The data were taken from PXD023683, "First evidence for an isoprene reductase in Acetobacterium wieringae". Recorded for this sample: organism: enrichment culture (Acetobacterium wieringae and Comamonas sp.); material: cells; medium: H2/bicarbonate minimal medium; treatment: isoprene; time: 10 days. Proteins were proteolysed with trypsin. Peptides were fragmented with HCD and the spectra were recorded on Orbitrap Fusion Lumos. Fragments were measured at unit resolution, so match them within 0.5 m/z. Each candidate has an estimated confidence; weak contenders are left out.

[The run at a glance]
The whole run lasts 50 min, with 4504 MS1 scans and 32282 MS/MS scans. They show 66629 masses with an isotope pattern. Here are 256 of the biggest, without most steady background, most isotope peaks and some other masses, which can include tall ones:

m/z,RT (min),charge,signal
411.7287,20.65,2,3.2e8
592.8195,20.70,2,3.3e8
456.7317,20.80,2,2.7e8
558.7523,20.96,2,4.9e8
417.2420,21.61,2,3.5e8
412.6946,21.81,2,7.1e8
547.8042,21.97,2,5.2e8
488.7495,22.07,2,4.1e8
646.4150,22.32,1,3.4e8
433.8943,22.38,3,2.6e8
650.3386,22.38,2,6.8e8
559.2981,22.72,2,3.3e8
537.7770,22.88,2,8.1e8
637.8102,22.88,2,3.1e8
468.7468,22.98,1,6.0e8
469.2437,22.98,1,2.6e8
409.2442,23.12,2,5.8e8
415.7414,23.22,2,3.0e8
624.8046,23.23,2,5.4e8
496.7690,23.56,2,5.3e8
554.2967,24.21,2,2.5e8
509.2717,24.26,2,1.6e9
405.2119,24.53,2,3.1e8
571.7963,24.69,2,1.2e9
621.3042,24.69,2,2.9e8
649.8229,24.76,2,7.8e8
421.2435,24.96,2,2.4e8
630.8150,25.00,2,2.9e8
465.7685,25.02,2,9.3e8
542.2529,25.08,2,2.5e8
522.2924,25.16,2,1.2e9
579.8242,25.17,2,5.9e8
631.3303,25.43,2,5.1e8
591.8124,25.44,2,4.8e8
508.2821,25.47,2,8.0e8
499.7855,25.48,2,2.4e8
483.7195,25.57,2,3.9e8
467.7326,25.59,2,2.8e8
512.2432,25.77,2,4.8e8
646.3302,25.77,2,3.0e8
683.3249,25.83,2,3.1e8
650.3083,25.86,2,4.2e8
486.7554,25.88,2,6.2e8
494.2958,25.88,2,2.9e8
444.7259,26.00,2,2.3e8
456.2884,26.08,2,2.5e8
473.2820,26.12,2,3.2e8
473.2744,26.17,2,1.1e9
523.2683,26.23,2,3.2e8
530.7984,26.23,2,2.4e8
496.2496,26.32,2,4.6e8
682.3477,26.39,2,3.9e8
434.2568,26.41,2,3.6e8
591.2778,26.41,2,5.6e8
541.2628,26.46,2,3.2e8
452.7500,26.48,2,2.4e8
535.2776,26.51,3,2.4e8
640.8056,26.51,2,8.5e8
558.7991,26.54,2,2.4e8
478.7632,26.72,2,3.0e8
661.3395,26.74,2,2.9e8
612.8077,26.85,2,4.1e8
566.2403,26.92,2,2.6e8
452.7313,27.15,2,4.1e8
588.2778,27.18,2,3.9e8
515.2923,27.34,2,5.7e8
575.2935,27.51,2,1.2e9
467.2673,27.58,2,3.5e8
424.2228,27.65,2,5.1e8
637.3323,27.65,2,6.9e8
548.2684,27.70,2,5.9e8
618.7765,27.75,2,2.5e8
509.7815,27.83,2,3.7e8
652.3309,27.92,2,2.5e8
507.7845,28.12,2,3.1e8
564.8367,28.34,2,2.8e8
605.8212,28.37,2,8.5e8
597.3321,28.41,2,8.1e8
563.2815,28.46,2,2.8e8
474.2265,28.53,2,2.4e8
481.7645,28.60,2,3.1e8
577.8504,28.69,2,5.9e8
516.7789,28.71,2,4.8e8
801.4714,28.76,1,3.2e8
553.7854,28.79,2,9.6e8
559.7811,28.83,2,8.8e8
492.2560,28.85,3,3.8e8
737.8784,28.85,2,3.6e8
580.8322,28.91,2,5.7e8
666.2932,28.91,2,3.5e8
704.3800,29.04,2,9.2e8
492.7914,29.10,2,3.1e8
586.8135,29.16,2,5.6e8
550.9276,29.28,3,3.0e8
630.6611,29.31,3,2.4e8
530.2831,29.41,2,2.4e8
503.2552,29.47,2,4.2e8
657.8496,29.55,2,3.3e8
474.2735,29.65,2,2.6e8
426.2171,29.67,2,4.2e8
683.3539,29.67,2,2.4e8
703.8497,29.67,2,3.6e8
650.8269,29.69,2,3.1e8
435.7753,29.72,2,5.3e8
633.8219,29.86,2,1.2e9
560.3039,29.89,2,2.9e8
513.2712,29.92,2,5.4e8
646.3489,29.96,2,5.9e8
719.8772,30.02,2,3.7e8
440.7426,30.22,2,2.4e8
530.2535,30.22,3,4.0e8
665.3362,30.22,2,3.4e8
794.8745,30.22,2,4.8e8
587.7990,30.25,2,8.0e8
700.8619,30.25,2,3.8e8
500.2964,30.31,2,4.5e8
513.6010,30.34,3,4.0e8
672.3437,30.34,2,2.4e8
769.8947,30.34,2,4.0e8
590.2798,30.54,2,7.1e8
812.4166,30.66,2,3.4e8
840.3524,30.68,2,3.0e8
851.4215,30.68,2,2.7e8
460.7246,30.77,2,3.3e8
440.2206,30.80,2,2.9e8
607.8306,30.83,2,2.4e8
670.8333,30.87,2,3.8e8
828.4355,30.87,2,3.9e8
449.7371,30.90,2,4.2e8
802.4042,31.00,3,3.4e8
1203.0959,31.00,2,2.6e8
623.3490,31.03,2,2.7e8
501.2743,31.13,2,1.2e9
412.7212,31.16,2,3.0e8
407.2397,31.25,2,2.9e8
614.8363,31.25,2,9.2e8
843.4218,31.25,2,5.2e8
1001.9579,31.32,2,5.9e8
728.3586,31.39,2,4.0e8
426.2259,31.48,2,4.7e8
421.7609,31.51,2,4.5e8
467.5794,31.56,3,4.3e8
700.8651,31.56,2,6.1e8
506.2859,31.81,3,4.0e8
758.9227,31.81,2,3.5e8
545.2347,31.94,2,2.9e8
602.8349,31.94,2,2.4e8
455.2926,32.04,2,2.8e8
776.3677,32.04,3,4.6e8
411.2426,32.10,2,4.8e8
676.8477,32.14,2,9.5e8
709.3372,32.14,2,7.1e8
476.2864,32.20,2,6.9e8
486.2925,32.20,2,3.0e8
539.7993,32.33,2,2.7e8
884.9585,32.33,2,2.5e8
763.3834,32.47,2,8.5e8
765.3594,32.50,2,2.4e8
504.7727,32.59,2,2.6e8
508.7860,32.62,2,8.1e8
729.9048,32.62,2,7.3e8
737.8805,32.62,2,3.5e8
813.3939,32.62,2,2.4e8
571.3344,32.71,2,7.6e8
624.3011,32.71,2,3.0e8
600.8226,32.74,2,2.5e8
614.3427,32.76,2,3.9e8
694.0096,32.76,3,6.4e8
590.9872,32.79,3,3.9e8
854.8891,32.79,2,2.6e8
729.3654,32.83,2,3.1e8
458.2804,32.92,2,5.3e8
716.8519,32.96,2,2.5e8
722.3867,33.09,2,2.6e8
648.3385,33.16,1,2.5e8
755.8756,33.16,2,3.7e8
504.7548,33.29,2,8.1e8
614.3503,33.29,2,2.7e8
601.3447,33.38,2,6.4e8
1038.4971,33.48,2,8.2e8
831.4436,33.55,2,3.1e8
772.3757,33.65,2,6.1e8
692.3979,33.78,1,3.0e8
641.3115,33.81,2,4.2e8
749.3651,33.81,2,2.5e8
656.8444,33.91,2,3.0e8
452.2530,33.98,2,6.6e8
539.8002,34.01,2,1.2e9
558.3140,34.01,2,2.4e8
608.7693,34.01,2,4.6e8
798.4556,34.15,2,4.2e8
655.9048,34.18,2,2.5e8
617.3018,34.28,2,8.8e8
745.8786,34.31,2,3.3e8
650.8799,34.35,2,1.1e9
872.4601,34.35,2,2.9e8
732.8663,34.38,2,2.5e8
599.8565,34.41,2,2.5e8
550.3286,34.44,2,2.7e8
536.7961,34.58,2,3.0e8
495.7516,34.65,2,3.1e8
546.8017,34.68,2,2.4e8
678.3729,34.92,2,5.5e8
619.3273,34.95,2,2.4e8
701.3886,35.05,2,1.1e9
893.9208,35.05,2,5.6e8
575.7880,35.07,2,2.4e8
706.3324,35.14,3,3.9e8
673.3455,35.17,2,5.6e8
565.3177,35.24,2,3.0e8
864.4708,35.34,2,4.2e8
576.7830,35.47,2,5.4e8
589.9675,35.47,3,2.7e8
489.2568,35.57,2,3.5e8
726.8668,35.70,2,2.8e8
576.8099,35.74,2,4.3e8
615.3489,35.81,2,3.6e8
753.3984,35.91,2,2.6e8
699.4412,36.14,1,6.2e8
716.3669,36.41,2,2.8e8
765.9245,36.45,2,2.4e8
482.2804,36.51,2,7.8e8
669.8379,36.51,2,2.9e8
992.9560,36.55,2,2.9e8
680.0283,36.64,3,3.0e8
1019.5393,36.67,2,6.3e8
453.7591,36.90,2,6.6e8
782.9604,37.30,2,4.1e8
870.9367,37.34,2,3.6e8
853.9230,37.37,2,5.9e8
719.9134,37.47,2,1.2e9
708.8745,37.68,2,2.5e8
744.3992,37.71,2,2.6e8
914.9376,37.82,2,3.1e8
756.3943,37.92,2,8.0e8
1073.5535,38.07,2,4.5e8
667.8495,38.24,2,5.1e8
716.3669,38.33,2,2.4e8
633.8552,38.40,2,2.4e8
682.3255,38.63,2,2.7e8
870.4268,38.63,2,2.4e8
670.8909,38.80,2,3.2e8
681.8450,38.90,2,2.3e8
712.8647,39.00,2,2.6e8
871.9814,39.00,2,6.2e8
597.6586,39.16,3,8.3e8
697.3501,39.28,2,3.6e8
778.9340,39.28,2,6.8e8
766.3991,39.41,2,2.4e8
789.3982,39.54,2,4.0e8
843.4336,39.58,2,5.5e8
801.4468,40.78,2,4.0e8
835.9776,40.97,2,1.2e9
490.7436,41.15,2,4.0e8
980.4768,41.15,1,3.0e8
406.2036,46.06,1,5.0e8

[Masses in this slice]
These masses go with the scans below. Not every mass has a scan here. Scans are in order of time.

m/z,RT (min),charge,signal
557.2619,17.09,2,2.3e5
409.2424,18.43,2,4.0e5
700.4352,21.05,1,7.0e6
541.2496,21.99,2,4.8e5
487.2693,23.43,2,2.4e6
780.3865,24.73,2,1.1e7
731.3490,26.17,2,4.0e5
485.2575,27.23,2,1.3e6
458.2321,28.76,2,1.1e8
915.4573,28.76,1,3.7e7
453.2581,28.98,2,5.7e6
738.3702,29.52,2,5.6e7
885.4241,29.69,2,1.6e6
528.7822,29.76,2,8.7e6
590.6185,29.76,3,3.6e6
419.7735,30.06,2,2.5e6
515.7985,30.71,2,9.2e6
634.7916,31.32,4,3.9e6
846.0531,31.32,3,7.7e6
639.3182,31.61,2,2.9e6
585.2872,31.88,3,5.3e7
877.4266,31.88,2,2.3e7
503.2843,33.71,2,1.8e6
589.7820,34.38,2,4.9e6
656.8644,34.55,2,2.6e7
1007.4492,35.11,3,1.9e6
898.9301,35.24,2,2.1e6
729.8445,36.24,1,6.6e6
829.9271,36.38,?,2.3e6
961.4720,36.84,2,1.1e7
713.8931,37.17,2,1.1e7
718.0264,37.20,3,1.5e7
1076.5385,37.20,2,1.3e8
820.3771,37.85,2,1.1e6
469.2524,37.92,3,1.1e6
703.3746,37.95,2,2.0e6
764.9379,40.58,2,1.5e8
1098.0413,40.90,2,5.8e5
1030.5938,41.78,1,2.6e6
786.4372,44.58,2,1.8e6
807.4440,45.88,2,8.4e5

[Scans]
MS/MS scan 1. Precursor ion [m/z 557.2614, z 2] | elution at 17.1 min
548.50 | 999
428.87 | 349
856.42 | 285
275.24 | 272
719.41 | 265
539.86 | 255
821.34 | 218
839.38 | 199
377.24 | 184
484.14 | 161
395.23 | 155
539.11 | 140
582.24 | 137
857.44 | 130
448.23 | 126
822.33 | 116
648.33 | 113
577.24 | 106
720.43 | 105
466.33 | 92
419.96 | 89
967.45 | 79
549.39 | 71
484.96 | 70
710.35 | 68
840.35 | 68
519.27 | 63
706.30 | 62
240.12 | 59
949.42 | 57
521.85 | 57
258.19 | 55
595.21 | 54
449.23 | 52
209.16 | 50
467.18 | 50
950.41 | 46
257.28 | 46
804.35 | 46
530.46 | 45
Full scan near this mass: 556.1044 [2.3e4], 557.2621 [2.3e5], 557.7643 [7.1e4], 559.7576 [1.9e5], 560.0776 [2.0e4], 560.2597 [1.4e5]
Putative IDs:
- EQHAEEDKK (almost certain)
Annotation:
b2-H2O	240.12
y2-H2O	257.28
y2	275.24
b3-H2O	377.24
b3	395.23
y7++	428.87
b4-H2O	448.23
b4	466.33
y4	519.27
precursor-H2O++	548.50
b5-H2O	577.24
b5	595.21
y5	648.33
b6-H2O	706.30
y6	719.41
y6 isotope	720.43
b7-H2O	821.34
b7	839.38
b7 isotope	840.35
y7	856.42
y7 isotope	857.44
b8-H2O	949.42

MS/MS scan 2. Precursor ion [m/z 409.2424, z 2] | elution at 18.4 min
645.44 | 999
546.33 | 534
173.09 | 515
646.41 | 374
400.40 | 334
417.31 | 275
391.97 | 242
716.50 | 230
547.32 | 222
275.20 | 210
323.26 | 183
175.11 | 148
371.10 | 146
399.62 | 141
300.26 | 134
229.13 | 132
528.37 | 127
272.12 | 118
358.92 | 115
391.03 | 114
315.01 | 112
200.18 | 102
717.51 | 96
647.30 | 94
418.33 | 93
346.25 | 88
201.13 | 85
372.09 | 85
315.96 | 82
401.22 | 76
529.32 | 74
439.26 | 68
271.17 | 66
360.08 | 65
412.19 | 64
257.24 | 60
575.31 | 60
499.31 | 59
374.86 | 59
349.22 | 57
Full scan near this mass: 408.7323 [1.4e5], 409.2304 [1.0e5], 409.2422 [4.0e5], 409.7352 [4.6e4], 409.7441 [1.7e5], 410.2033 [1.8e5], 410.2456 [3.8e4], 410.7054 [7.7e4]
Putative IDs:
- TAVEAAKK (almost certain)
Annotation:
b2	173.09
y2-H2O	257.24
b3	272.12
y2	275.20
y6++	323.26
y3	346.25
y7++	358.92
precursor-H2O++	400.40
b4	401.22
y4	417.31
y4 isotope	418.33
y5	546.33
y5 isotope	547.32
y6	645.44
y6 isotope	646.41
y7	716.50
y7 isotope	717.51

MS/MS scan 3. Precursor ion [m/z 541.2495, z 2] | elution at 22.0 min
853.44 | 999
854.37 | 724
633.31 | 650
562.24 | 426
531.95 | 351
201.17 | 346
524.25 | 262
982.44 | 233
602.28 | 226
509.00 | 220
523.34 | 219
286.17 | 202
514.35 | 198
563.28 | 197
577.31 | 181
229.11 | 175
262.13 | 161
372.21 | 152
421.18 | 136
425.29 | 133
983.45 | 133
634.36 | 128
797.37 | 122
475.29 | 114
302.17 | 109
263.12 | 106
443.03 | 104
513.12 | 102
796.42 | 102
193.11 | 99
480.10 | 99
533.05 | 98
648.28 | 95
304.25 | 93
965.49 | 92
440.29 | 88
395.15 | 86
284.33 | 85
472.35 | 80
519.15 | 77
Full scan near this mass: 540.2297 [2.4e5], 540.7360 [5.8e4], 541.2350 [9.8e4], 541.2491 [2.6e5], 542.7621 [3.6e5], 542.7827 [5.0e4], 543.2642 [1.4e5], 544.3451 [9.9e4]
Putative IDs:
- VEGYASEGNR (almost certain)
Annotation:
a2	201.17
b2	229.11
b3	286.17
a4	421.18
y4	475.29
precursor-H2O++	531.95
y5	562.24
y5 isotope	563.28
y6	633.31
y6 isotope	634.36
y7	796.42
y8	853.44
y9	982.44
y9 isotope	983.45

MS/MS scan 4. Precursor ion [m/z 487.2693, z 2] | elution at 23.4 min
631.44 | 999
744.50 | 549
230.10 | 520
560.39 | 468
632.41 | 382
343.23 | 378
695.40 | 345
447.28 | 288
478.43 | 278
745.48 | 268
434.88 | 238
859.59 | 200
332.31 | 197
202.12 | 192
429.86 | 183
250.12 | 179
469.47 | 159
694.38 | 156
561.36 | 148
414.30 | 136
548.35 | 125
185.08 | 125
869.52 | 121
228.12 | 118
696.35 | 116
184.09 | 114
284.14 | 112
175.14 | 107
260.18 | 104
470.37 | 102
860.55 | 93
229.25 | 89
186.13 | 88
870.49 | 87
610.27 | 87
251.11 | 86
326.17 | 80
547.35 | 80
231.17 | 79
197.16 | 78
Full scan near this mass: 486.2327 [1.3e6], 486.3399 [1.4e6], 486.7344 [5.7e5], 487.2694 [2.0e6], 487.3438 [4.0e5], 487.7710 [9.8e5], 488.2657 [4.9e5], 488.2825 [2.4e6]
Putative IDs:
- NDLAIDGKK (almost certain)
Annotation:
a2	202.12
b2	230.10
b3-NH3	326.17
y3	332.31
b3	343.23
b4	414.30
y4	447.28
precursor-H2O++	478.43
y5	560.39
y5 isotope	561.36
y6	631.44
y6 isotope	632.41
y7	744.50
y7 isotope	745.48
y8	859.59
y8 isotope	860.55

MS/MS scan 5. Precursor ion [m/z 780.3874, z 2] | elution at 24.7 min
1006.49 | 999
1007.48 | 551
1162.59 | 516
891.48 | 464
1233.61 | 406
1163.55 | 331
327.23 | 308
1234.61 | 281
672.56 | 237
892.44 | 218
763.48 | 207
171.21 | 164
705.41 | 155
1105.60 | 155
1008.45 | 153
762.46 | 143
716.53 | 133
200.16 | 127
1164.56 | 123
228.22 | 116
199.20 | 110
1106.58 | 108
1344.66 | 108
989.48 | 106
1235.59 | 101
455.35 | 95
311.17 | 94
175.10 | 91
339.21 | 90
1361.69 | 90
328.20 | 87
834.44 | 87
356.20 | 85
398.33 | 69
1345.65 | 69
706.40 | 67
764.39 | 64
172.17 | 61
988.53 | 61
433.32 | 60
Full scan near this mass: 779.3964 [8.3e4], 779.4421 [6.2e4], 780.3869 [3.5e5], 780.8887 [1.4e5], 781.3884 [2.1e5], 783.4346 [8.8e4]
Putative IDs:
- VVQAGVDGESSQVER (almost certain)
Annotation:
a2	171.21
y1	175.10
b2	199.20
b3	327.23
b4	398.33
b5	455.35
y13-H2O++	672.56
y6	705.41
y6 isotope	706.40
y7	834.44
y8	891.48
y8 isotope	892.44
y9-H2O	988.53
y9-NH3	989.48
y9	1006.49
y9 isotope	1007.48
y10	1105.60
y10 isotope	1106.58
y11	1162.59
y11 isotope	1163.55
y12	1233.61
y12 isotope	1234.61
y13-NH3	1344.66
y13-NH3 isotope	1345.65
y13	1361.69

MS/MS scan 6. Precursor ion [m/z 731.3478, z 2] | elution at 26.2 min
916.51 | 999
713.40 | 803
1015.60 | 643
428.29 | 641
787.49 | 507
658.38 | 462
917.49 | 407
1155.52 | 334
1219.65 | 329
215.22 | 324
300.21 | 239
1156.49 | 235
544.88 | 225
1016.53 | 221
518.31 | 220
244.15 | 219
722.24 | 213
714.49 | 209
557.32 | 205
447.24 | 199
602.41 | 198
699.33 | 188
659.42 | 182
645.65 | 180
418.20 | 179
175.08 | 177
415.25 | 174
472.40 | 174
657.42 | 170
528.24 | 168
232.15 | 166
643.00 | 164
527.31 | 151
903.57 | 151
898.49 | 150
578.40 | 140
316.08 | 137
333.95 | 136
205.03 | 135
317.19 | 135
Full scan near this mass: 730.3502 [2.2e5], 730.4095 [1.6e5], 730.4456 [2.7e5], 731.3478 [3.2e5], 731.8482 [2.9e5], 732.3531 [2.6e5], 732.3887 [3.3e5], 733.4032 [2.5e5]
Putative IDs:
- LEGM(ox)VEETEPVGR (almost certain)
Annotation:
y1	175.08
a2	215.22
y2	232.15
b3	300.21
y4	428.29
b4	447.24
a5	518.31
b5-H2O	528.24
y5	557.32
b6-H2O	657.42
y6	658.38
y6 isotope	659.42
precursor-H2O++	722.24
y7	787.49
y8-H2O	898.49
y8	916.51
y8 isotope	917.49
y9	1015.60
y9 isotope	1016.53
y11	1219.65

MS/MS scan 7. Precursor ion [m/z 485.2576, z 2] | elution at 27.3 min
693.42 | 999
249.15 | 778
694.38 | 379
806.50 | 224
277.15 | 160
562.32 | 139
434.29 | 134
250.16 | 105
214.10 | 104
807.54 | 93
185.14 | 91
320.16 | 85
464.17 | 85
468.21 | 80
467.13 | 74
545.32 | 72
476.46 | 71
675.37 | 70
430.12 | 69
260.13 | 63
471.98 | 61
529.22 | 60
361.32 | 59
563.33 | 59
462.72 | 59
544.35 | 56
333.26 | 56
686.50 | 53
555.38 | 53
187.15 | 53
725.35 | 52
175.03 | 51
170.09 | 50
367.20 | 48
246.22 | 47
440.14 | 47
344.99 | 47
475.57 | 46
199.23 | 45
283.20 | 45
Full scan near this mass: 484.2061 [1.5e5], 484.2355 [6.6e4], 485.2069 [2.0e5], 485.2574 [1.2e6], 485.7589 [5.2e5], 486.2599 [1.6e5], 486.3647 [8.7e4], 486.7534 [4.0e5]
Putative IDs:
- YIMQTSVK (almost certain)
Annotation:
y2	246.22
a2	249.15
b2	277.15
y3	333.26
y4	434.29
precursor-H2O++	476.46
y5-H2O	544.35
y5-NH3	545.32
y5	562.32
y5 isotope	563.33
y6-H2O	675.37
y6	693.42
y6 isotope	694.38
y7	806.50
y7 isotope	807.54

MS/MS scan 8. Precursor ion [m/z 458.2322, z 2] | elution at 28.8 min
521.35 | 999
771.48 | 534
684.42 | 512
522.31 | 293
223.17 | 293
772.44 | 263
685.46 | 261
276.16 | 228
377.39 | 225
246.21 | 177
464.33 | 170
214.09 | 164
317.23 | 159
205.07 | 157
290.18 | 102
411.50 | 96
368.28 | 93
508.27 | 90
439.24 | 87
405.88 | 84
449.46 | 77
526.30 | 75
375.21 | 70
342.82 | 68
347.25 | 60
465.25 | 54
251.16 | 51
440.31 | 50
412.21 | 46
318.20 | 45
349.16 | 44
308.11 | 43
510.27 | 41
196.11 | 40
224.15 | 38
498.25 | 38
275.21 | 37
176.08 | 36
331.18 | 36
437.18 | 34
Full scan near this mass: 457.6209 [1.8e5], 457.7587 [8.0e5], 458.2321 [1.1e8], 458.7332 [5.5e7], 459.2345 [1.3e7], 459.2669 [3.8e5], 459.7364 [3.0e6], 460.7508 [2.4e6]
Putative IDs:
- GSSYGFAVK (almost certain)
Annotation:
b3-H2O	214.09
y2	246.21
y3	317.23
y6++	342.82
y7-H2O++	377.39
precursor-H2O++	449.46
y4	464.33
y4 isotope	465.25
y5	521.35
y5 isotope	522.31
y6	684.42
y6 isotope	685.46
y7	771.48
y7 isotope	772.44

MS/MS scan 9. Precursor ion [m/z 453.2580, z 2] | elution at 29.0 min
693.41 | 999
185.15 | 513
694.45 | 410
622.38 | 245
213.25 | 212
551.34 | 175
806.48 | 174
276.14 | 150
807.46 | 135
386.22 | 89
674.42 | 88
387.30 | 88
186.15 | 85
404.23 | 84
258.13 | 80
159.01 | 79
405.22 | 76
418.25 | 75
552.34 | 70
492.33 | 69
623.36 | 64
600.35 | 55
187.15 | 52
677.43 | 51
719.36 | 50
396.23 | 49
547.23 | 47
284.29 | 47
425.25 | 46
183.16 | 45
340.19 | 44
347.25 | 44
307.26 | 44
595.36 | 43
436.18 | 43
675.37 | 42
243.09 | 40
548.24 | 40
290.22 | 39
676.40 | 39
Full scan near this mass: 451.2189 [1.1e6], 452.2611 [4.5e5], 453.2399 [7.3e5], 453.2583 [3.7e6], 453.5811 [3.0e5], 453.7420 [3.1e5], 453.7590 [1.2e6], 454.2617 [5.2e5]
Putative IDs:
- VLAAFQEK (almost certain)
Annotation:
a2	185.15
b2	213.25
y2-H2O	258.13
y2	276.14
b3	284.29
y6++	347.25
y3-H2O	386.22
y3	404.23
y4	551.34
y4 isotope	552.34
y5	622.38
y5 isotope	623.36
y6	693.41
y6 isotope	694.45
y7	806.48

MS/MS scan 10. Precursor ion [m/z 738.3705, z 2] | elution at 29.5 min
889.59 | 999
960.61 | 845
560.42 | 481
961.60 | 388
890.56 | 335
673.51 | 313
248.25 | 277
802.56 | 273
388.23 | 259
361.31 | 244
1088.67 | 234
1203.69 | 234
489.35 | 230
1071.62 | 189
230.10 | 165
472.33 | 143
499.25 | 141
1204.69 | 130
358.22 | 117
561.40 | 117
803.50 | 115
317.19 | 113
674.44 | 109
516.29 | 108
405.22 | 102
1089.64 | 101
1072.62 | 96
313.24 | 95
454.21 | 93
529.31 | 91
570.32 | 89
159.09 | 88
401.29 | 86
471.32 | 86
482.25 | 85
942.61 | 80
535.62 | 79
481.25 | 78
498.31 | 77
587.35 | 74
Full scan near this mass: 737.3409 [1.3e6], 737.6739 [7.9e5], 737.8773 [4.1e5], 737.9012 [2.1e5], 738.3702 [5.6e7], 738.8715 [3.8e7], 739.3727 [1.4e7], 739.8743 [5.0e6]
Putative IDs:
- ASNDQASEIAQITK (almost certain)
Annotation:
b2	159.09
y2	248.25
y3	361.31
b4	388.23
y4-H2O	471.32
y4-NH3	472.33
y9++	481.25
y4	489.35
b5-H2O	498.31
b5-NH3	499.25
b5	516.29
y5	560.42
y5 isotope	561.40
b6-NH3	570.32
b6	587.35
y6	673.51
y7	802.56
y7 isotope	803.50
y8	889.59
y8 isotope	890.56
y9-H2O	942.61
y9	960.61
y9 isotope	961.60
y10-NH3	1071.62
y10-NH3 isotope	1072.62
y10	1088.67
y10 isotope	1089.64
y11	1203.69
y11 isotope	1204.69

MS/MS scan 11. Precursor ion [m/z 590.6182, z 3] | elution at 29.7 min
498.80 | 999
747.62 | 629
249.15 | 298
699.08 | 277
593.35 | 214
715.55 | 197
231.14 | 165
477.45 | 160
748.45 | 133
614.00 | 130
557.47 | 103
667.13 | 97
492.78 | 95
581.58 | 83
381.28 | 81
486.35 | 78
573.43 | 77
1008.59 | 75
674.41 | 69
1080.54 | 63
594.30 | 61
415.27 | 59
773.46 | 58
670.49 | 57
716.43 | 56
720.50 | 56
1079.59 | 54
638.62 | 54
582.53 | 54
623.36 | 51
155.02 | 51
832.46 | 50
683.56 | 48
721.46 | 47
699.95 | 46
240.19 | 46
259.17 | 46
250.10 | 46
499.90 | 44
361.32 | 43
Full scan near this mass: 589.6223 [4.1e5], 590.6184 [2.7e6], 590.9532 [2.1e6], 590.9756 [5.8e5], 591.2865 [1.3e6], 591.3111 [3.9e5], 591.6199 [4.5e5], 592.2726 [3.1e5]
Putative IDs:
- EFPGIM(ox)AGTEKPDYAK (almost certain)
Annotation:
a2	249.15
b2-H2O	259.17
y6++	361.32
y3	381.28
y14-H2O+++	492.78
y14+++	498.80
y5	593.35
y5 isotope	594.30
y11++	614.00
y12++	670.49
y13++	699.08
y14++	747.62
y7-H2O	832.46
y9	1008.59
y10	1079.59

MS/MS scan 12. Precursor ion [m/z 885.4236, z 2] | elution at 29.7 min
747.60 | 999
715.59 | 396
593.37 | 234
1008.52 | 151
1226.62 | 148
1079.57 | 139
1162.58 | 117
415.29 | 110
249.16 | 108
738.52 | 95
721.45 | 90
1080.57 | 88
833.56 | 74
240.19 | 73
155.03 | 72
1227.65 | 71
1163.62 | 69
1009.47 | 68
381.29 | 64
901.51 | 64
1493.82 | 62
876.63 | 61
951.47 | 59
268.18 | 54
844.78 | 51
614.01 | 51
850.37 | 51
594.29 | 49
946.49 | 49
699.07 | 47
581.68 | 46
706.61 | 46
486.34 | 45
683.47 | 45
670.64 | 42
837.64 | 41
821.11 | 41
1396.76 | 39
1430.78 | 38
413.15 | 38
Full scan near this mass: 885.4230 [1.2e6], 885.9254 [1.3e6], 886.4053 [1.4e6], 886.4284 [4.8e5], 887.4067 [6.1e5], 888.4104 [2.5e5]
The same neutral mass as scan 11, at another charge and at about the same time. The peaks in common include scan 11's y3, y5, y9, y10, y11++, y12++, y13++ and y14++.
Putative IDs:
- EFPGIM(ox)AGTEKPDYAK (almost certain)
Annotation:
a2	249.16
y3	381.29
b4-H2O	413.15
y5	593.37
y5 isotope	594.29
y11++	614.01
y12++	670.64
y13++	699.07
y6	721.45
y14-H2O++	738.52
y14++	747.60
y15++	821.11
y7-NH3	833.56
y7	850.37
precursor-H2O++	876.63
y8	951.47
y9	1008.52
y9 isotope	1009.47
y10	1079.57
y10 isotope	1080.57
y11	1226.62
y11 isotope	1227.65
y13	1396.76
y14	1493.82

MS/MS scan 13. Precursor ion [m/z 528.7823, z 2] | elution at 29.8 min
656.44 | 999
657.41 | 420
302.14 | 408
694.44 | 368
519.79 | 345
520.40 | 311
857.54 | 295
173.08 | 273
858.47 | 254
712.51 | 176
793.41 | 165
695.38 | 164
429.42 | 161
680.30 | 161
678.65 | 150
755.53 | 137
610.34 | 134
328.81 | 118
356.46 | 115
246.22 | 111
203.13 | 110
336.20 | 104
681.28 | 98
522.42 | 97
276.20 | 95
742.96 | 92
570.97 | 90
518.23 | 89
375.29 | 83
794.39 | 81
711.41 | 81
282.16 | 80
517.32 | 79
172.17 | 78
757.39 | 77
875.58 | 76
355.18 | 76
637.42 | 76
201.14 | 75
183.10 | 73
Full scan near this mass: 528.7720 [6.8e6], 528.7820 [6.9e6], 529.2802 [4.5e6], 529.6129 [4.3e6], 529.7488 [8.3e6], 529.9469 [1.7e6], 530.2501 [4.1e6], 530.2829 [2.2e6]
Putative IDs:
- GDEVPALVEK (almost certain)
Annotation:
b2	173.08
y2	276.20
b3	302.14
y6++	328.81
y3	375.29
precursor-H2O++	519.79
y6	656.44
y6 isotope	657.41
y7	755.53

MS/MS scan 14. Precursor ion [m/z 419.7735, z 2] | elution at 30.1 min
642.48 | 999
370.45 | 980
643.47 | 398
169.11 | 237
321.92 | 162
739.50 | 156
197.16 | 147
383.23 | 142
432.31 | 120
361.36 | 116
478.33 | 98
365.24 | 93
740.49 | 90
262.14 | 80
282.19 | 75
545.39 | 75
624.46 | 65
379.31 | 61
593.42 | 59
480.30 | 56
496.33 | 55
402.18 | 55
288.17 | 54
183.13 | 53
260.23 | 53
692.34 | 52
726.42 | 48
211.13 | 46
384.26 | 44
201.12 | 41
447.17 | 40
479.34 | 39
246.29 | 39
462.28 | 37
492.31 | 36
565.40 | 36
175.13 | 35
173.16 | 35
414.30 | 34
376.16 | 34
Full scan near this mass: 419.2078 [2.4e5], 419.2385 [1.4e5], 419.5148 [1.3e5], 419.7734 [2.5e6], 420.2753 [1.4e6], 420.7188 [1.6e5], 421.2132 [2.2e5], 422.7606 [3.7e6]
Putative IDs:
- VPPIATIK (almost certain)
Annotation:
a2	169.11
b2	197.16
y2	260.23
y6++	321.92
y3	361.36
y7++	370.45
a4	379.31
y4-H2O	414.30
y4	432.31
b5	478.33
b5 isotope	479.34
y5	545.39
y6-H2O	624.46
y6	642.48
y6 isotope	643.47
b7	692.34
y7	739.50
y7 isotope	740.49

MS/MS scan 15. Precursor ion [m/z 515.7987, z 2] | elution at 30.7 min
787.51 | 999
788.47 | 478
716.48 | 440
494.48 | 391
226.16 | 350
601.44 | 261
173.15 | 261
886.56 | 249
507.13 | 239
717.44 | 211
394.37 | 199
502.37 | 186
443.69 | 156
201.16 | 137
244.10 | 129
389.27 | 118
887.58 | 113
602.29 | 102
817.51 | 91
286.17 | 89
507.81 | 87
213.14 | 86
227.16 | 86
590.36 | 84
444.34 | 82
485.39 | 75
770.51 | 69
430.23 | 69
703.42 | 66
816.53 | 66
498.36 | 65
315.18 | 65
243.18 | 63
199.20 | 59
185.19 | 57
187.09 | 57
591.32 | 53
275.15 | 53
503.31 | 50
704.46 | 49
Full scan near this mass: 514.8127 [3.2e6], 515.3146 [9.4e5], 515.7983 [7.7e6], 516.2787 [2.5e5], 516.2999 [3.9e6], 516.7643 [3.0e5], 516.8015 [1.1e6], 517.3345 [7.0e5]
Putative IDs:
- (carb)-TVADVLNKK (more likely than not)
Annotation:
b2-H2O	226.16
b2	244.10
y2	275.15
b3	315.18
y3	389.27
y7++	394.37
b4	430.23
y4-NH3	485.39
y4	502.37
y4 isotope	503.31
precursor-H2O++	507.13
y5	601.44
y5 isotope	602.29
y6	716.48
y6 isotope	717.44
y7-NH3	770.51
y7	787.51
y7 isotope	788.47
y8	886.56
y8 isotope	887.58

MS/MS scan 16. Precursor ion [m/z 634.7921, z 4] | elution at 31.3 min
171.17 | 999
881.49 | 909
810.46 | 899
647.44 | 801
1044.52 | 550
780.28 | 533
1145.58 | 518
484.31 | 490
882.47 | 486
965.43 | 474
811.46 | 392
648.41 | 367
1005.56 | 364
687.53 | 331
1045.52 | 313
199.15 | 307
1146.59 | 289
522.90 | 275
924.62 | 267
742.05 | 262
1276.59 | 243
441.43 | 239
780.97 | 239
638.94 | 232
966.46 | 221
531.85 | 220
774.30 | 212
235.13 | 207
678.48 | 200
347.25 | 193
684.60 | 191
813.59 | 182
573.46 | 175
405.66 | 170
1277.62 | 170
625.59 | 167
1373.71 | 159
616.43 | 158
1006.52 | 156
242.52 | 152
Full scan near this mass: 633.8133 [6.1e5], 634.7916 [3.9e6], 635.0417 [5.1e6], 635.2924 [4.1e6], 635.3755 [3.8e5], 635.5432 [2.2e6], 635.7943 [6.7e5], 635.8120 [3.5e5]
Putative IDs:
- VVDGDGFSKEEPMTYAYYHATR (almost certain)
Annotation:
a2	171.17
b2	199.15
y3	347.25
y6++	405.66
y7++	441.43
y4	484.31
y8++	522.90
y9++ or b11-H2O++	573.46
y15+++	616.43
y10++	638.94
y5	647.44
y5 isotope	648.41
y11-H2O++ or y17-H2O+++	678.48
y17+++	684.60
y11++	687.53
y19+++	742.05
y20+++	780.28
y6	810.46
y6 isotope	811.46
y7	881.49
y7 isotope	882.47
y8	1044.52
y8 isotope	1045.52
y9	1145.58
y9 isotope	1146.59
y10	1276.59
y10 isotope	1277.62
y11	1373.71

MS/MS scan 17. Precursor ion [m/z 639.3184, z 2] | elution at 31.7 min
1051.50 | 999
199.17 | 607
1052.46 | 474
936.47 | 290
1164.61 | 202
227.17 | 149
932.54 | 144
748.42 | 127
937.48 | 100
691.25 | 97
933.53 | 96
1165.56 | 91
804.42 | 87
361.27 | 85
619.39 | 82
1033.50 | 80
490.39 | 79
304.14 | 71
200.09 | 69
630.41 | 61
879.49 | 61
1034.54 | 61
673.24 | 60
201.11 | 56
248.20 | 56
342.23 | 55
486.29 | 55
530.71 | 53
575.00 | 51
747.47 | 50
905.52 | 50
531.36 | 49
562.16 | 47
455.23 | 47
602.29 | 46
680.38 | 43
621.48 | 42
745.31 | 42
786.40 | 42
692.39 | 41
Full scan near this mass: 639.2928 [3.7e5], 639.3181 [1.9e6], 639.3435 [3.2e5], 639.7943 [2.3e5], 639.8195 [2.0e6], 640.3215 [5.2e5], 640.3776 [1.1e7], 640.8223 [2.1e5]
Putative IDs:
- IIDGMEEELTK (almost certain)
Annotation:
a2	199.17
b2	227.17
y2	248.20
b3	342.23
y3	361.27
y4	490.39
y5-NH3	602.29
y5	619.39
precursor-H2O++	630.41
y6	748.42
y7	879.49
y8	936.47
y8 isotope	937.48
y9-H2O	1033.50
y9	1051.50
y9 isotope	1052.46
y10	1164.61
y10 isotope	1165.56

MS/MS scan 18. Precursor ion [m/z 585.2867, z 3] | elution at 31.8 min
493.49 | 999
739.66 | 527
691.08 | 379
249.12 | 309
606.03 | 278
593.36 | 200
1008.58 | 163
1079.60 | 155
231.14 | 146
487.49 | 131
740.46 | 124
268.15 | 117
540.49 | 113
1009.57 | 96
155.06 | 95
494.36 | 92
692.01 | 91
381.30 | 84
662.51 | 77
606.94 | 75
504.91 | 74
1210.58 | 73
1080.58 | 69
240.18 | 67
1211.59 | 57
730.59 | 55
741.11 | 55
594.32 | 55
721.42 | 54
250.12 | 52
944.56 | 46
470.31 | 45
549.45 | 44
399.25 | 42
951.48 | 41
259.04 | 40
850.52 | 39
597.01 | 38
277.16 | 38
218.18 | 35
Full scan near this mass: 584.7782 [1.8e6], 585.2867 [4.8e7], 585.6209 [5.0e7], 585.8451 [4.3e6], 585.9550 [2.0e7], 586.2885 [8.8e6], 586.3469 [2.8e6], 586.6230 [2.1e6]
Compared with scan 12, this peptide measures about 15.99 Da lighter. The peaks in common include scan 12's y3, y5, y6, y7, y8, y9 and y10. Moved by the same mass, divided by the ion's charge: that scan's y11 to 1210.58, y11++ to 606.03, y12++ to 662.51, y13++ to 691.08, y14++ to 739.66.
Putative IDs:
- EFPGIMAGTEKPDYAK (almost certain)
Annotation:
y2	218.18
a2	249.12
b2	277.16
y3	381.30
y14-H2O+++	487.49
y14+++	493.49
y9++	504.91
y10++	540.49
y5	593.36
y5 isotope	594.32
y11-H2O++	597.01
y11++	606.03
y12++	662.51
y13++	691.08
y6	721.42
y14-H2O++	730.59
y14++	739.66
y7	850.52
y8	951.48
y9	1008.58
y9 isotope	1009.57
y10	1079.60
y10 isotope	1080.58
y11	1210.58
y11 isotope	1211.59

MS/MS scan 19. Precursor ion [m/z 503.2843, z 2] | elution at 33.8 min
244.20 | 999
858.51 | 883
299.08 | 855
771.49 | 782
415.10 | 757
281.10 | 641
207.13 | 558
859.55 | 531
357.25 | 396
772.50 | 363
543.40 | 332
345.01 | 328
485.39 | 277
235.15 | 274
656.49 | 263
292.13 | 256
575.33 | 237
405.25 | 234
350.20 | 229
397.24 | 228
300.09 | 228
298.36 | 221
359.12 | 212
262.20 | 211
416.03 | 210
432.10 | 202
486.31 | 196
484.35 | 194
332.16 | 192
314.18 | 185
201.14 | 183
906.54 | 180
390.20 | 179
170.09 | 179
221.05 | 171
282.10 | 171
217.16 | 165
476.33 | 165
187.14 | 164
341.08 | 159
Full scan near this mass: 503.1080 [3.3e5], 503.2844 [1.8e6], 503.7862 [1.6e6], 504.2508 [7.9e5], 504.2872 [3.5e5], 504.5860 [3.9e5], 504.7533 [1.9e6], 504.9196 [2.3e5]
Putative IDs:
- FSDLSVLPK (almost certain)
Annotation:
a2	207.13
b2-H2O	217.16
b2	235.15
y2	244.20
b3-H2O	332.16
b3	350.20
y3	357.25
y5	543.40
y6	656.49
y7	771.49
y7 isotope	772.50
y8	858.51

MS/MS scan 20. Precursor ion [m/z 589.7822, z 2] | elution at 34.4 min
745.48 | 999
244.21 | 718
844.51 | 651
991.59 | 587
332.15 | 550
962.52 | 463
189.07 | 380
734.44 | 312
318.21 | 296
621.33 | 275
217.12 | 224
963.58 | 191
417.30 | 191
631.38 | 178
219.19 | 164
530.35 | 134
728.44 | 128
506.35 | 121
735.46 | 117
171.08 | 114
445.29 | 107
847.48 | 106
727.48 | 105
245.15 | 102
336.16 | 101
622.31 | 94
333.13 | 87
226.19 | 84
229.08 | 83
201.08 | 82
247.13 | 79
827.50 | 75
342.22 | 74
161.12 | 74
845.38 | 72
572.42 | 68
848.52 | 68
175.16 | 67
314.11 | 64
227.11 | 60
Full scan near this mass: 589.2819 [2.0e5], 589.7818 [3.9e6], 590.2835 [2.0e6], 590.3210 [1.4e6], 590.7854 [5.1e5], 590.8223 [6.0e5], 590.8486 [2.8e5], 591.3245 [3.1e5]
Putative IDs:
- SEDLIDFDPK (almost certain)
Annotation:
a2	189.07
b2	217.12
y2-H2O	226.19
y2	244.21
b3-H2O	314.11
b3	332.15
y3-NH3	342.22
a4	417.30
b4	445.29
y4	506.35
a5	530.35
y5	621.33
y5 isotope	622.31
y6	734.44
y6 isotope	735.46
y7	847.48
y7 isotope	848.52
y8	962.52
y8 isotope	963.58

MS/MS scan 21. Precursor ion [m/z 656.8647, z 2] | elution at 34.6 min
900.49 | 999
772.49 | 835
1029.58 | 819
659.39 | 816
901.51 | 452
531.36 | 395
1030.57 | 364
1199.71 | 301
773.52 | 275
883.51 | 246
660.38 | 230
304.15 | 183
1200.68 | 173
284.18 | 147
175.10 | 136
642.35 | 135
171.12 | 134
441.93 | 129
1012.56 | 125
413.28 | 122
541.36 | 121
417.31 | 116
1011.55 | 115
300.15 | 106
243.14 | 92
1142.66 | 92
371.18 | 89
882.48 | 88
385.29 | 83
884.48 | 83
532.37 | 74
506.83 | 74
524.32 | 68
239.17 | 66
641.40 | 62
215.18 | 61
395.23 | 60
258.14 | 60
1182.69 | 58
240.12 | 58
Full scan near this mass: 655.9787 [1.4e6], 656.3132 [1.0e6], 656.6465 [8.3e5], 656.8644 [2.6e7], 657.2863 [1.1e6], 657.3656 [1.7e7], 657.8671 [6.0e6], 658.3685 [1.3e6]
Putative IDs:
- LGLEQLQNIER (almost certain)
Annotation:
b2	171.12
y1	175.10
b3	284.18
y2	304.15
a4	385.29
b4-H2O	395.23
b4	413.28
y3	417.31
y7-H2O++	441.93
b5-NH3	524.32
y4	531.36
y4 isotope	532.37
b5	541.36
y5-H2O	641.40
y5-NH3	642.35
y5	659.39
y5 isotope	660.38
y6	772.49
y6 isotope	773.52
y7-H2O	882.48
y7-NH3	883.51
y7-NH3 isotope	884.48
y7	900.49
y7 isotope	901.51
y8-H2O	1011.55
y8-NH3	1012.56
y8	1029.58
y8 isotope	1030.57
y9	1142.66
y10-NH3	1182.69
y10	1199.71
y10 isotope	1200.68

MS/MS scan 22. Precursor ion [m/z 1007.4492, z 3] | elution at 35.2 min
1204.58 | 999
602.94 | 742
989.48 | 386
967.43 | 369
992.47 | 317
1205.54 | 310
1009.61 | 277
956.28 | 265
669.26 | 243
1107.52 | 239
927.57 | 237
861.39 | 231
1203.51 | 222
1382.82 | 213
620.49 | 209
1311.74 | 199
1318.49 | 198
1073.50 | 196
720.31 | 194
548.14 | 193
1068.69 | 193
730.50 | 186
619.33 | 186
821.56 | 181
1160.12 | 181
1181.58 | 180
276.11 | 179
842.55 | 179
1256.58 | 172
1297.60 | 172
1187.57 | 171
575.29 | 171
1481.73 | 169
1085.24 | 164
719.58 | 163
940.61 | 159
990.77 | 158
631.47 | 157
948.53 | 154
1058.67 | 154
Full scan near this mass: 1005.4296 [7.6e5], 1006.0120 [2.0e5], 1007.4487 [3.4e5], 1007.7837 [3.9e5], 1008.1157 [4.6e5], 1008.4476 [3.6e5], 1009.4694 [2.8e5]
Putative IDs:
- EYNSNYNAEIVFQMNPNGNTTANEGTK (highly likely)
Annotation:
y5	548.14
y6	619.33
y7	720.31
y8	821.56
b8	956.28
y10	992.47
y20++	1068.69
b9	1085.24
b10-NH3	1181.58
y12	1203.51
b11	1297.60

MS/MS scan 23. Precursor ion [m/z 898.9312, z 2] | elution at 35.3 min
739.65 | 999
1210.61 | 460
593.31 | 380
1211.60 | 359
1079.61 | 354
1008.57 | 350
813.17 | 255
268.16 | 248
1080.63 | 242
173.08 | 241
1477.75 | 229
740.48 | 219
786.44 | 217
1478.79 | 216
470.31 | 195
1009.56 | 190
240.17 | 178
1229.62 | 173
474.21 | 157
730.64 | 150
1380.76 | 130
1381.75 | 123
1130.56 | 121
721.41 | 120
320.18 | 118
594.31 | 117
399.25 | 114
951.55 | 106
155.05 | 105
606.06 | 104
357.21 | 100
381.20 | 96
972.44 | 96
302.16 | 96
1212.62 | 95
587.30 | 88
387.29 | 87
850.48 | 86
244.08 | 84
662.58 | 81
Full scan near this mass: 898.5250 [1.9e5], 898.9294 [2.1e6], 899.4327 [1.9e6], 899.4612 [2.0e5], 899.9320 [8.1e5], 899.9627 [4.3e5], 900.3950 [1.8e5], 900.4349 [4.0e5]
Relative to scan 18, the neutral mass is about 43.01 Da heavier. The peaks in common include that scan's y7, y8, y9, y10, y11, y11++, y12++ and y14++. Shifted by that mass: that scan's b2 to 320.18.
Putative IDs:
- (carb)-EFPGIMAGTEKPDYAK (highly likely)
Annotation:
b1	173.08
b2-H2O	302.16
b2	320.18
y3	381.20
b3-H2O	399.25
b4	474.21
b5	587.30
y5	593.31
y5 isotope	594.31
y11++	606.06
y12++	662.58
y6	721.41
y14-H2O++	730.64
y14++	739.65
y15++	813.17
y7	850.48
y8	951.55
y9	1008.57
y9 isotope	1009.56
y10	1079.61
y10 isotope	1080.63
y11	1210.61
y11 isotope	1211.60
y13	1380.76
y13 isotope	1381.75
y14	1477.75
y14 isotope	1478.79

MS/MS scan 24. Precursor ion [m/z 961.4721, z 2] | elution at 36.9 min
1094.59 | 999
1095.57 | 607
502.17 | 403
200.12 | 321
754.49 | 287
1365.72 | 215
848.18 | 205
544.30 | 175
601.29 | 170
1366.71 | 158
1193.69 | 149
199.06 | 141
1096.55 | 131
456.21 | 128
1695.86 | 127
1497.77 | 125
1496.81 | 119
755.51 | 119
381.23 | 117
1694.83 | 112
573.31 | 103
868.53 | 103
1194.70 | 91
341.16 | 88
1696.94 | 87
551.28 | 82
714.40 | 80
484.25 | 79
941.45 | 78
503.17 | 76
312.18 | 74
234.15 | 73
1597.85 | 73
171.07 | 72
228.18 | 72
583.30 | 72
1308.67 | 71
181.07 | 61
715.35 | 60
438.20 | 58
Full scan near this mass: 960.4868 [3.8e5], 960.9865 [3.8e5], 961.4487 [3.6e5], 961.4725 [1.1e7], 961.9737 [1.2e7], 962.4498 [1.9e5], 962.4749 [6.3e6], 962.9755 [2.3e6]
Putative IDs:
- NIPTMGDVPENPIYFSK (almost certain)
Annotation:
a2	200.12
b2	228.18
y2	234.15
y3	381.23
y4	544.30
y6	754.49
y6 isotope	755.51
y15++	848.18
y7	868.53
y9	1094.59
y9 isotope	1095.57
y10	1193.69
y10 isotope	1194.70
y11	1308.67
y12	1365.72
y12 isotope	1366.71
y13	1496.81
y13 isotope	1497.77
y14	1597.85
y15	1694.83
y15 isotope	1695.86

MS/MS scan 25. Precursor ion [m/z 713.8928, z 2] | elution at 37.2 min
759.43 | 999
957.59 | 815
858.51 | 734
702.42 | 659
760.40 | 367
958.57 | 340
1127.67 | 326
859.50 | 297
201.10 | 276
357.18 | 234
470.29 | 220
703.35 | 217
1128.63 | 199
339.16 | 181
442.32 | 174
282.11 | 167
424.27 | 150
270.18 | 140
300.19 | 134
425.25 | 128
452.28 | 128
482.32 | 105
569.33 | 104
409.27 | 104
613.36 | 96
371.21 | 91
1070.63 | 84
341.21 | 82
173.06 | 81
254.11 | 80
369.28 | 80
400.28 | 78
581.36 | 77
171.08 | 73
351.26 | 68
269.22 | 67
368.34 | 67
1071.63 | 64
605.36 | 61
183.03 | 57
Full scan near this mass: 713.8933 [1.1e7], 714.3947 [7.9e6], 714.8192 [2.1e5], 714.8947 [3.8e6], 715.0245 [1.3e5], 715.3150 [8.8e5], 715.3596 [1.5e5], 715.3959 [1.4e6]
Putative IDs:
- EAVGIVVGPPVMMK (almost certain)
Annotation:
a2	173.06
b2-H2O	183.03
b2	201.10
b3-H2O	282.11
b3	300.19
b4-H2O	339.16
b4	357.18
y3	409.27
a5	442.32
b5-H2O	452.28
b5	470.29
b6	569.33
y5	605.36
y6	702.42
y6 isotope	703.35
y7	759.43
y7 isotope	760.40
y8	858.51
y8 isotope	859.50
y9	957.59
y9 isotope	958.57
y10	1070.63
y10 isotope	1071.63
y11	1127.67
y11 isotope	1128.63

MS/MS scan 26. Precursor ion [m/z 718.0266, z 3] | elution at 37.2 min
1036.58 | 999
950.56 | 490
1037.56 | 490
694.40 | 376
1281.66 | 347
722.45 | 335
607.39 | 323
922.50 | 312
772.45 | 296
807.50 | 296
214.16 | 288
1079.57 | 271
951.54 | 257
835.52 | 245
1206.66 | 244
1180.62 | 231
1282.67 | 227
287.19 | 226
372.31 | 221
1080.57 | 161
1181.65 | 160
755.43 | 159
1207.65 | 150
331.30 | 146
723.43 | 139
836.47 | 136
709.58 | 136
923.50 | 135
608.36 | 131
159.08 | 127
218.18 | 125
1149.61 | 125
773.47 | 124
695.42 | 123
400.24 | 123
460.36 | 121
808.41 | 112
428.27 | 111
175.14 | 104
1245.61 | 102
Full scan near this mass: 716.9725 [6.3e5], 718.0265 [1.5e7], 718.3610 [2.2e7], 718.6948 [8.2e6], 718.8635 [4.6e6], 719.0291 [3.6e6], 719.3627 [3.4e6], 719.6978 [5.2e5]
Putative IDs:
- VNLTTNEVTTEDLDFELAK (almost certain)
Annotation:
b2	214.16
y2	218.18
y3	331.30
b4	428.27
y4	460.36
y5	607.39
y5 isotope	608.36
y6	722.45
y6 isotope	723.43
y13++ or b7-NH3	755.43
b7	772.45
y7	835.52
y7 isotope	836.47
y8	950.56
y8 isotope	951.54
y9	1079.57
y9 isotope	1080.57
y10	1180.62
y10 isotope	1181.65
y11	1281.66
y11 isotope	1282.67

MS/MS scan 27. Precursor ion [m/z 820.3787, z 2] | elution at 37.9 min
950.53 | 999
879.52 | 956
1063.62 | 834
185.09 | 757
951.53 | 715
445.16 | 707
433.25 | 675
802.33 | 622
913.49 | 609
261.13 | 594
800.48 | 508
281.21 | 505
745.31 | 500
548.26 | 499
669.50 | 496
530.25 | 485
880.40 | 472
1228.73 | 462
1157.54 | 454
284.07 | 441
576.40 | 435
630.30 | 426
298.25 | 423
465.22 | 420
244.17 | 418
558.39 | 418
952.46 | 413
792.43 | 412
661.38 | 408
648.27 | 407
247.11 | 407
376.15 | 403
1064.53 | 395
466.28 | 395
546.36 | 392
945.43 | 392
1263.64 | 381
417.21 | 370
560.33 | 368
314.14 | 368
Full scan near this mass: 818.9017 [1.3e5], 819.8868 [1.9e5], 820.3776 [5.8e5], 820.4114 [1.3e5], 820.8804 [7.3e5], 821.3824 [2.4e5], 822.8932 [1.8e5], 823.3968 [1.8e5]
Putative IDs:
- ALVETDGNIEDAMVY (highly likely)
Annotation:
b2	185.09
y2	281.21
b3	284.07
y4-H2O	465.22
b8	800.48
b9	913.49
b11	1157.54
b12	1228.73

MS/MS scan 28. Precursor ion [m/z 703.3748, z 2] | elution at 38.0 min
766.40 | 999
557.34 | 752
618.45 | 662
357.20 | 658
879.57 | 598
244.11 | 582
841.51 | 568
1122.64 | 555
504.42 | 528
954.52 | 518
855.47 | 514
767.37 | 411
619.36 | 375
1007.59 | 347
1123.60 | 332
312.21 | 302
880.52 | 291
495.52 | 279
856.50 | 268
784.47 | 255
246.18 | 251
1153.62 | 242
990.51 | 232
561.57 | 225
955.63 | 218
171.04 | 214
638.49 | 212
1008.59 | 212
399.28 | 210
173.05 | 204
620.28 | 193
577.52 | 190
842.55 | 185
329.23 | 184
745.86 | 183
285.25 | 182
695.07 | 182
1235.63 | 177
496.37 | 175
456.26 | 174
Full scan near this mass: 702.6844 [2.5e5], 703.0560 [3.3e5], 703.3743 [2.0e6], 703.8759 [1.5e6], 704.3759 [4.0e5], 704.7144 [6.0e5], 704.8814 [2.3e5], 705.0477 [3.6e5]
Putative IDs:
- GILDQIFDSNRK (almost certain)
Annotation:
b2	171.04
y2-H2O	285.25
b4	399.28
y8-H2O++	495.52
y4	504.42
y10++	618.45
y6	766.40
y6 isotope	767.37
y7	879.57
y7 isotope	880.52
y8-NH3	990.51
y8	1007.59
y8 isotope	1008.59
y9	1122.64
y9 isotope	1123.60
y10	1235.63

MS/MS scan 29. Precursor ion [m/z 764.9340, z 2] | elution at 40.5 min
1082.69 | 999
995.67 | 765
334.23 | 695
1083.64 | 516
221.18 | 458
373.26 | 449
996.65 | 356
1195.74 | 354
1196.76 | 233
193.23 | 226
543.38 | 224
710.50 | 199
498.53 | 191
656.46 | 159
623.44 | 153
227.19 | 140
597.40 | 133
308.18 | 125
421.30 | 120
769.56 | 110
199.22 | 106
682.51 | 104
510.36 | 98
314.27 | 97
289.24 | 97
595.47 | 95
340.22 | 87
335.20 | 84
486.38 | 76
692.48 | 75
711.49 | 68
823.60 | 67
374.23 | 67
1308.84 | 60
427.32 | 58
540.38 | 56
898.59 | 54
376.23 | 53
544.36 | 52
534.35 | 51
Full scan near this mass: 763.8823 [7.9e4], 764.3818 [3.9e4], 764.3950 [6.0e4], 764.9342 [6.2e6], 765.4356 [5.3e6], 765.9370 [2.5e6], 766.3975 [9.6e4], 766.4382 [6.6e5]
Putative IDs:
- GYLISPEILGLPEK (almost certain)
Annotation:
a2	193.23
b2	221.18
b3	334.23
y3	373.26
y3 isotope	374.23
y7-H2O++	376.23
y4	486.38
y9++	498.53
b5	534.35
y5	543.38
y5 isotope	544.36
y6	656.46
y7	769.56
y8	898.59
y9	995.67
y9 isotope	996.65
y10	1082.69
y10 isotope	1083.64
y11	1195.74
y11 isotope	1196.76
y12	1308.84

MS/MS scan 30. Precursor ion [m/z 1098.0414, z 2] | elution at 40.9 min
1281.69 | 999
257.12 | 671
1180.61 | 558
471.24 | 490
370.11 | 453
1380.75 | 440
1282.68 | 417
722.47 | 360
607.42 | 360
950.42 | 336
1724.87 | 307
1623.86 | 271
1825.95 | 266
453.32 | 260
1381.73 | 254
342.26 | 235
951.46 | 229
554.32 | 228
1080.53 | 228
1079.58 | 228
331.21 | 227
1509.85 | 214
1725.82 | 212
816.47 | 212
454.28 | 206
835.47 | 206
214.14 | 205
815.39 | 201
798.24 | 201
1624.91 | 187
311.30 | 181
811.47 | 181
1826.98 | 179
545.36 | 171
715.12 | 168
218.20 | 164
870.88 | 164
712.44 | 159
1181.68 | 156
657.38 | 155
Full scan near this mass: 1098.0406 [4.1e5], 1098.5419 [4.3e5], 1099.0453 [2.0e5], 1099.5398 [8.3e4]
Compared with scan 26, the neutral mass is about 43.01 Da heavier. The peaks in common include scan 26's y3, y5, y6, y7, y8, y9, y10 and y11. Shifted by that mass: scan 26's b2 to 257.12, b4 to 471.24, b7 to 815.39.
Putative IDs:
- (carb)-VNLTTNEVTTEDLDFELAK (more likely than not)
Annotation:
y2	218.20
b2	257.12
y3	331.21
a3	342.26
b3	370.11
b4-H2O	453.32
b4	471.24
b5-H2O	554.32
y5	607.42
y6	722.47
b7	815.39
y7	835.47
y8	950.42
y8 isotope	951.46
y9	1079.58
y10	1180.61
y10 isotope	1181.68
y11	1281.69
y11 isotope	1282.68
y12	1380.75
y12 isotope	1381.73
y13	1509.85
y14	1623.86
y14 isotope	1624.91
y15	1724.87
y15 isotope	1725.82
y16	1825.95
y16 isotope	1826.98

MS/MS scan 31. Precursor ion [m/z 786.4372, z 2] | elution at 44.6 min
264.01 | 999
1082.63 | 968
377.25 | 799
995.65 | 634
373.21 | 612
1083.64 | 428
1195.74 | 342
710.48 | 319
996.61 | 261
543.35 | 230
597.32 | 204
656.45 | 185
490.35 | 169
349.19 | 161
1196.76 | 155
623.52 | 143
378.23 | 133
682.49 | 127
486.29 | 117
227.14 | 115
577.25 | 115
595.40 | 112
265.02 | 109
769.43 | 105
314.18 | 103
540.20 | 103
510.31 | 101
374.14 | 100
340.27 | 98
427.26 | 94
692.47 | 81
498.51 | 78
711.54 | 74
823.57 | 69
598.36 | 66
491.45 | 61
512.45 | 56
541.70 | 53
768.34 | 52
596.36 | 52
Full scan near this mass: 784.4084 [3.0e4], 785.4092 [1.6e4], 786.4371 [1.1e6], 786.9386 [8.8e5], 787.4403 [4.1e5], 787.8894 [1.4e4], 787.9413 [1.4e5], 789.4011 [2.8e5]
Compared with scan 29, the neutral mass is about 43.01 Da heavier. The peaks in common include that scan's y4, y5, y6, y7, y9, y9++, y10 and y11. Moved by the same mass: that scan's b2 to 264.01, b3 to 377.25, b5 to 577.25.
Putative IDs:
- (carb)-GYLISPEILGLPEK (more likely than not)
Annotation:
b2	264.01
a3	349.19
y3	373.21
y3 isotope	374.14
b3	377.25
b3 isotope	378.23
y4	486.29
b4	490.35
b4 isotope	491.45
y9++	498.51
y10++	541.70
y5	543.35
b5	577.25
y6	656.45
y7	769.43
y9	995.65
y9 isotope	996.61
y10	1082.63
y10 isotope	1083.64
y11	1195.74
y11 isotope	1196.76

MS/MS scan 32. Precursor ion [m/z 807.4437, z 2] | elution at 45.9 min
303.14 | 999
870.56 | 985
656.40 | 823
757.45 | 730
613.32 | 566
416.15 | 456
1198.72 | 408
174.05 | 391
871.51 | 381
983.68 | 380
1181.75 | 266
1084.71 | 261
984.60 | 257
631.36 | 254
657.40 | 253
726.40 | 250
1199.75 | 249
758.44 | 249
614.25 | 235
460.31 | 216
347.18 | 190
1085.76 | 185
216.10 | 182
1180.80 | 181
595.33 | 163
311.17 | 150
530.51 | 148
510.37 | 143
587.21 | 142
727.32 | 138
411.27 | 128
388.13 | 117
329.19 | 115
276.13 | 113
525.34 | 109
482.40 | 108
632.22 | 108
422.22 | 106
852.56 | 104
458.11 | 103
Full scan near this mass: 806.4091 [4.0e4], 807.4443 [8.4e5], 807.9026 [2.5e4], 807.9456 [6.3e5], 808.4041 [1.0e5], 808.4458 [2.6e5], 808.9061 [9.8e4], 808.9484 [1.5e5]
Putative IDs:
- (ac)-MEINTILTPVLAEK (almost certain)
Annotation:
b1	174.05
y2	276.13
b2	303.14
y3-H2O	329.19
y3	347.18
a3	388.13
b3	416.15
y4	460.31
b5-H2O	613.32
b5	631.36
b5 isotope	632.22
y6	656.40
y6 isotope	657.40
b6-H2O	726.40
y7	757.45
y7 isotope	758.44
y8-H2O	852.56
y8	870.56
y8 isotope	871.51
y9	983.68
y9 isotope	984.60
y10	1084.71
y10 isotope	1085.76
y11-H2O	1180.80
y11-NH3	1181.75
y11	1198.72
y11 isotope	1199.75

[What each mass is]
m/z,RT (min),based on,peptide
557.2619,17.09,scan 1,EQHAEEDKK
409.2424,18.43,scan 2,TAVEAAKK
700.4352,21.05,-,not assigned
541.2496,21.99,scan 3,VEGYASEGNR
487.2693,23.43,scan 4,NDLAIDGKK
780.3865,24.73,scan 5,VVQAGVDGESSQVER
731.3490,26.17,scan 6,LEGM(ox)VEETEPVGR
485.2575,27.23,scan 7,YIMQTSVK
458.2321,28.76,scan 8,GSSYGFAVK
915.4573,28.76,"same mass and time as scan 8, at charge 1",GSSYGFAVK
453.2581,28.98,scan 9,VLAAFQEK
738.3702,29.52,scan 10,ASNDQASEIAQITK
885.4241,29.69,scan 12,EFPGIM(ox)AGTEKPDYAK
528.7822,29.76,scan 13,GDEVPALVEK
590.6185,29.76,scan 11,EFPGIM(ox)AGTEKPDYAK
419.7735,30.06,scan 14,VPPIATIK
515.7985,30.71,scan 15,(carb)-TVADVLNKK (uncertain)
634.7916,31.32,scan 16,VVDGDGFSKEEPMTYAYYHATR
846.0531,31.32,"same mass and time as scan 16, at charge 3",VVDGDGFSKEEPMTYAYYHATR
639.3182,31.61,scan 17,IIDGMEEELTK
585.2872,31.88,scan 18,EFPGIMAGTEKPDYAK
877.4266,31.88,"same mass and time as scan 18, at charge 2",EFPGIMAGTEKPDYAK
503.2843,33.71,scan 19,FSDLSVLPK
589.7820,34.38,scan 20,SEDLIDFDPK
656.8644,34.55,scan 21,LGLEQLQNIER
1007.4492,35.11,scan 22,EYNSNYNAEIVFQMNPNGNTTANEGTK
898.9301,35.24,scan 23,(carb)-EFPGIMAGTEKPDYAK
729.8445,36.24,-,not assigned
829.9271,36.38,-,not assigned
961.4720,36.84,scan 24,NIPTMGDVPENPIYFSK
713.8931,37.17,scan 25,EAVGIVVGPPVMMK
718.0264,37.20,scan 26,VNLTTNEVTTEDLDFELAK
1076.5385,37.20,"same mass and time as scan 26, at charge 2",VNLTTNEVTTEDLDFELAK
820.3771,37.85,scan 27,ALVETDGNIEDAMVY
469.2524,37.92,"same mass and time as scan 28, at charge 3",GILDQIFDSNRK
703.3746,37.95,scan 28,GILDQIFDSNRK
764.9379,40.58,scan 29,GYLISPEILGLPEK
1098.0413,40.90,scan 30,(carb)-VNLTTNEVTTEDLDFELAK (uncertain)
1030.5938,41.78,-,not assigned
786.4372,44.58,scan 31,(carb)-GYLISPEILGLPEK (uncertain)
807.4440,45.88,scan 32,(ac)-MEINTILTPVLAEK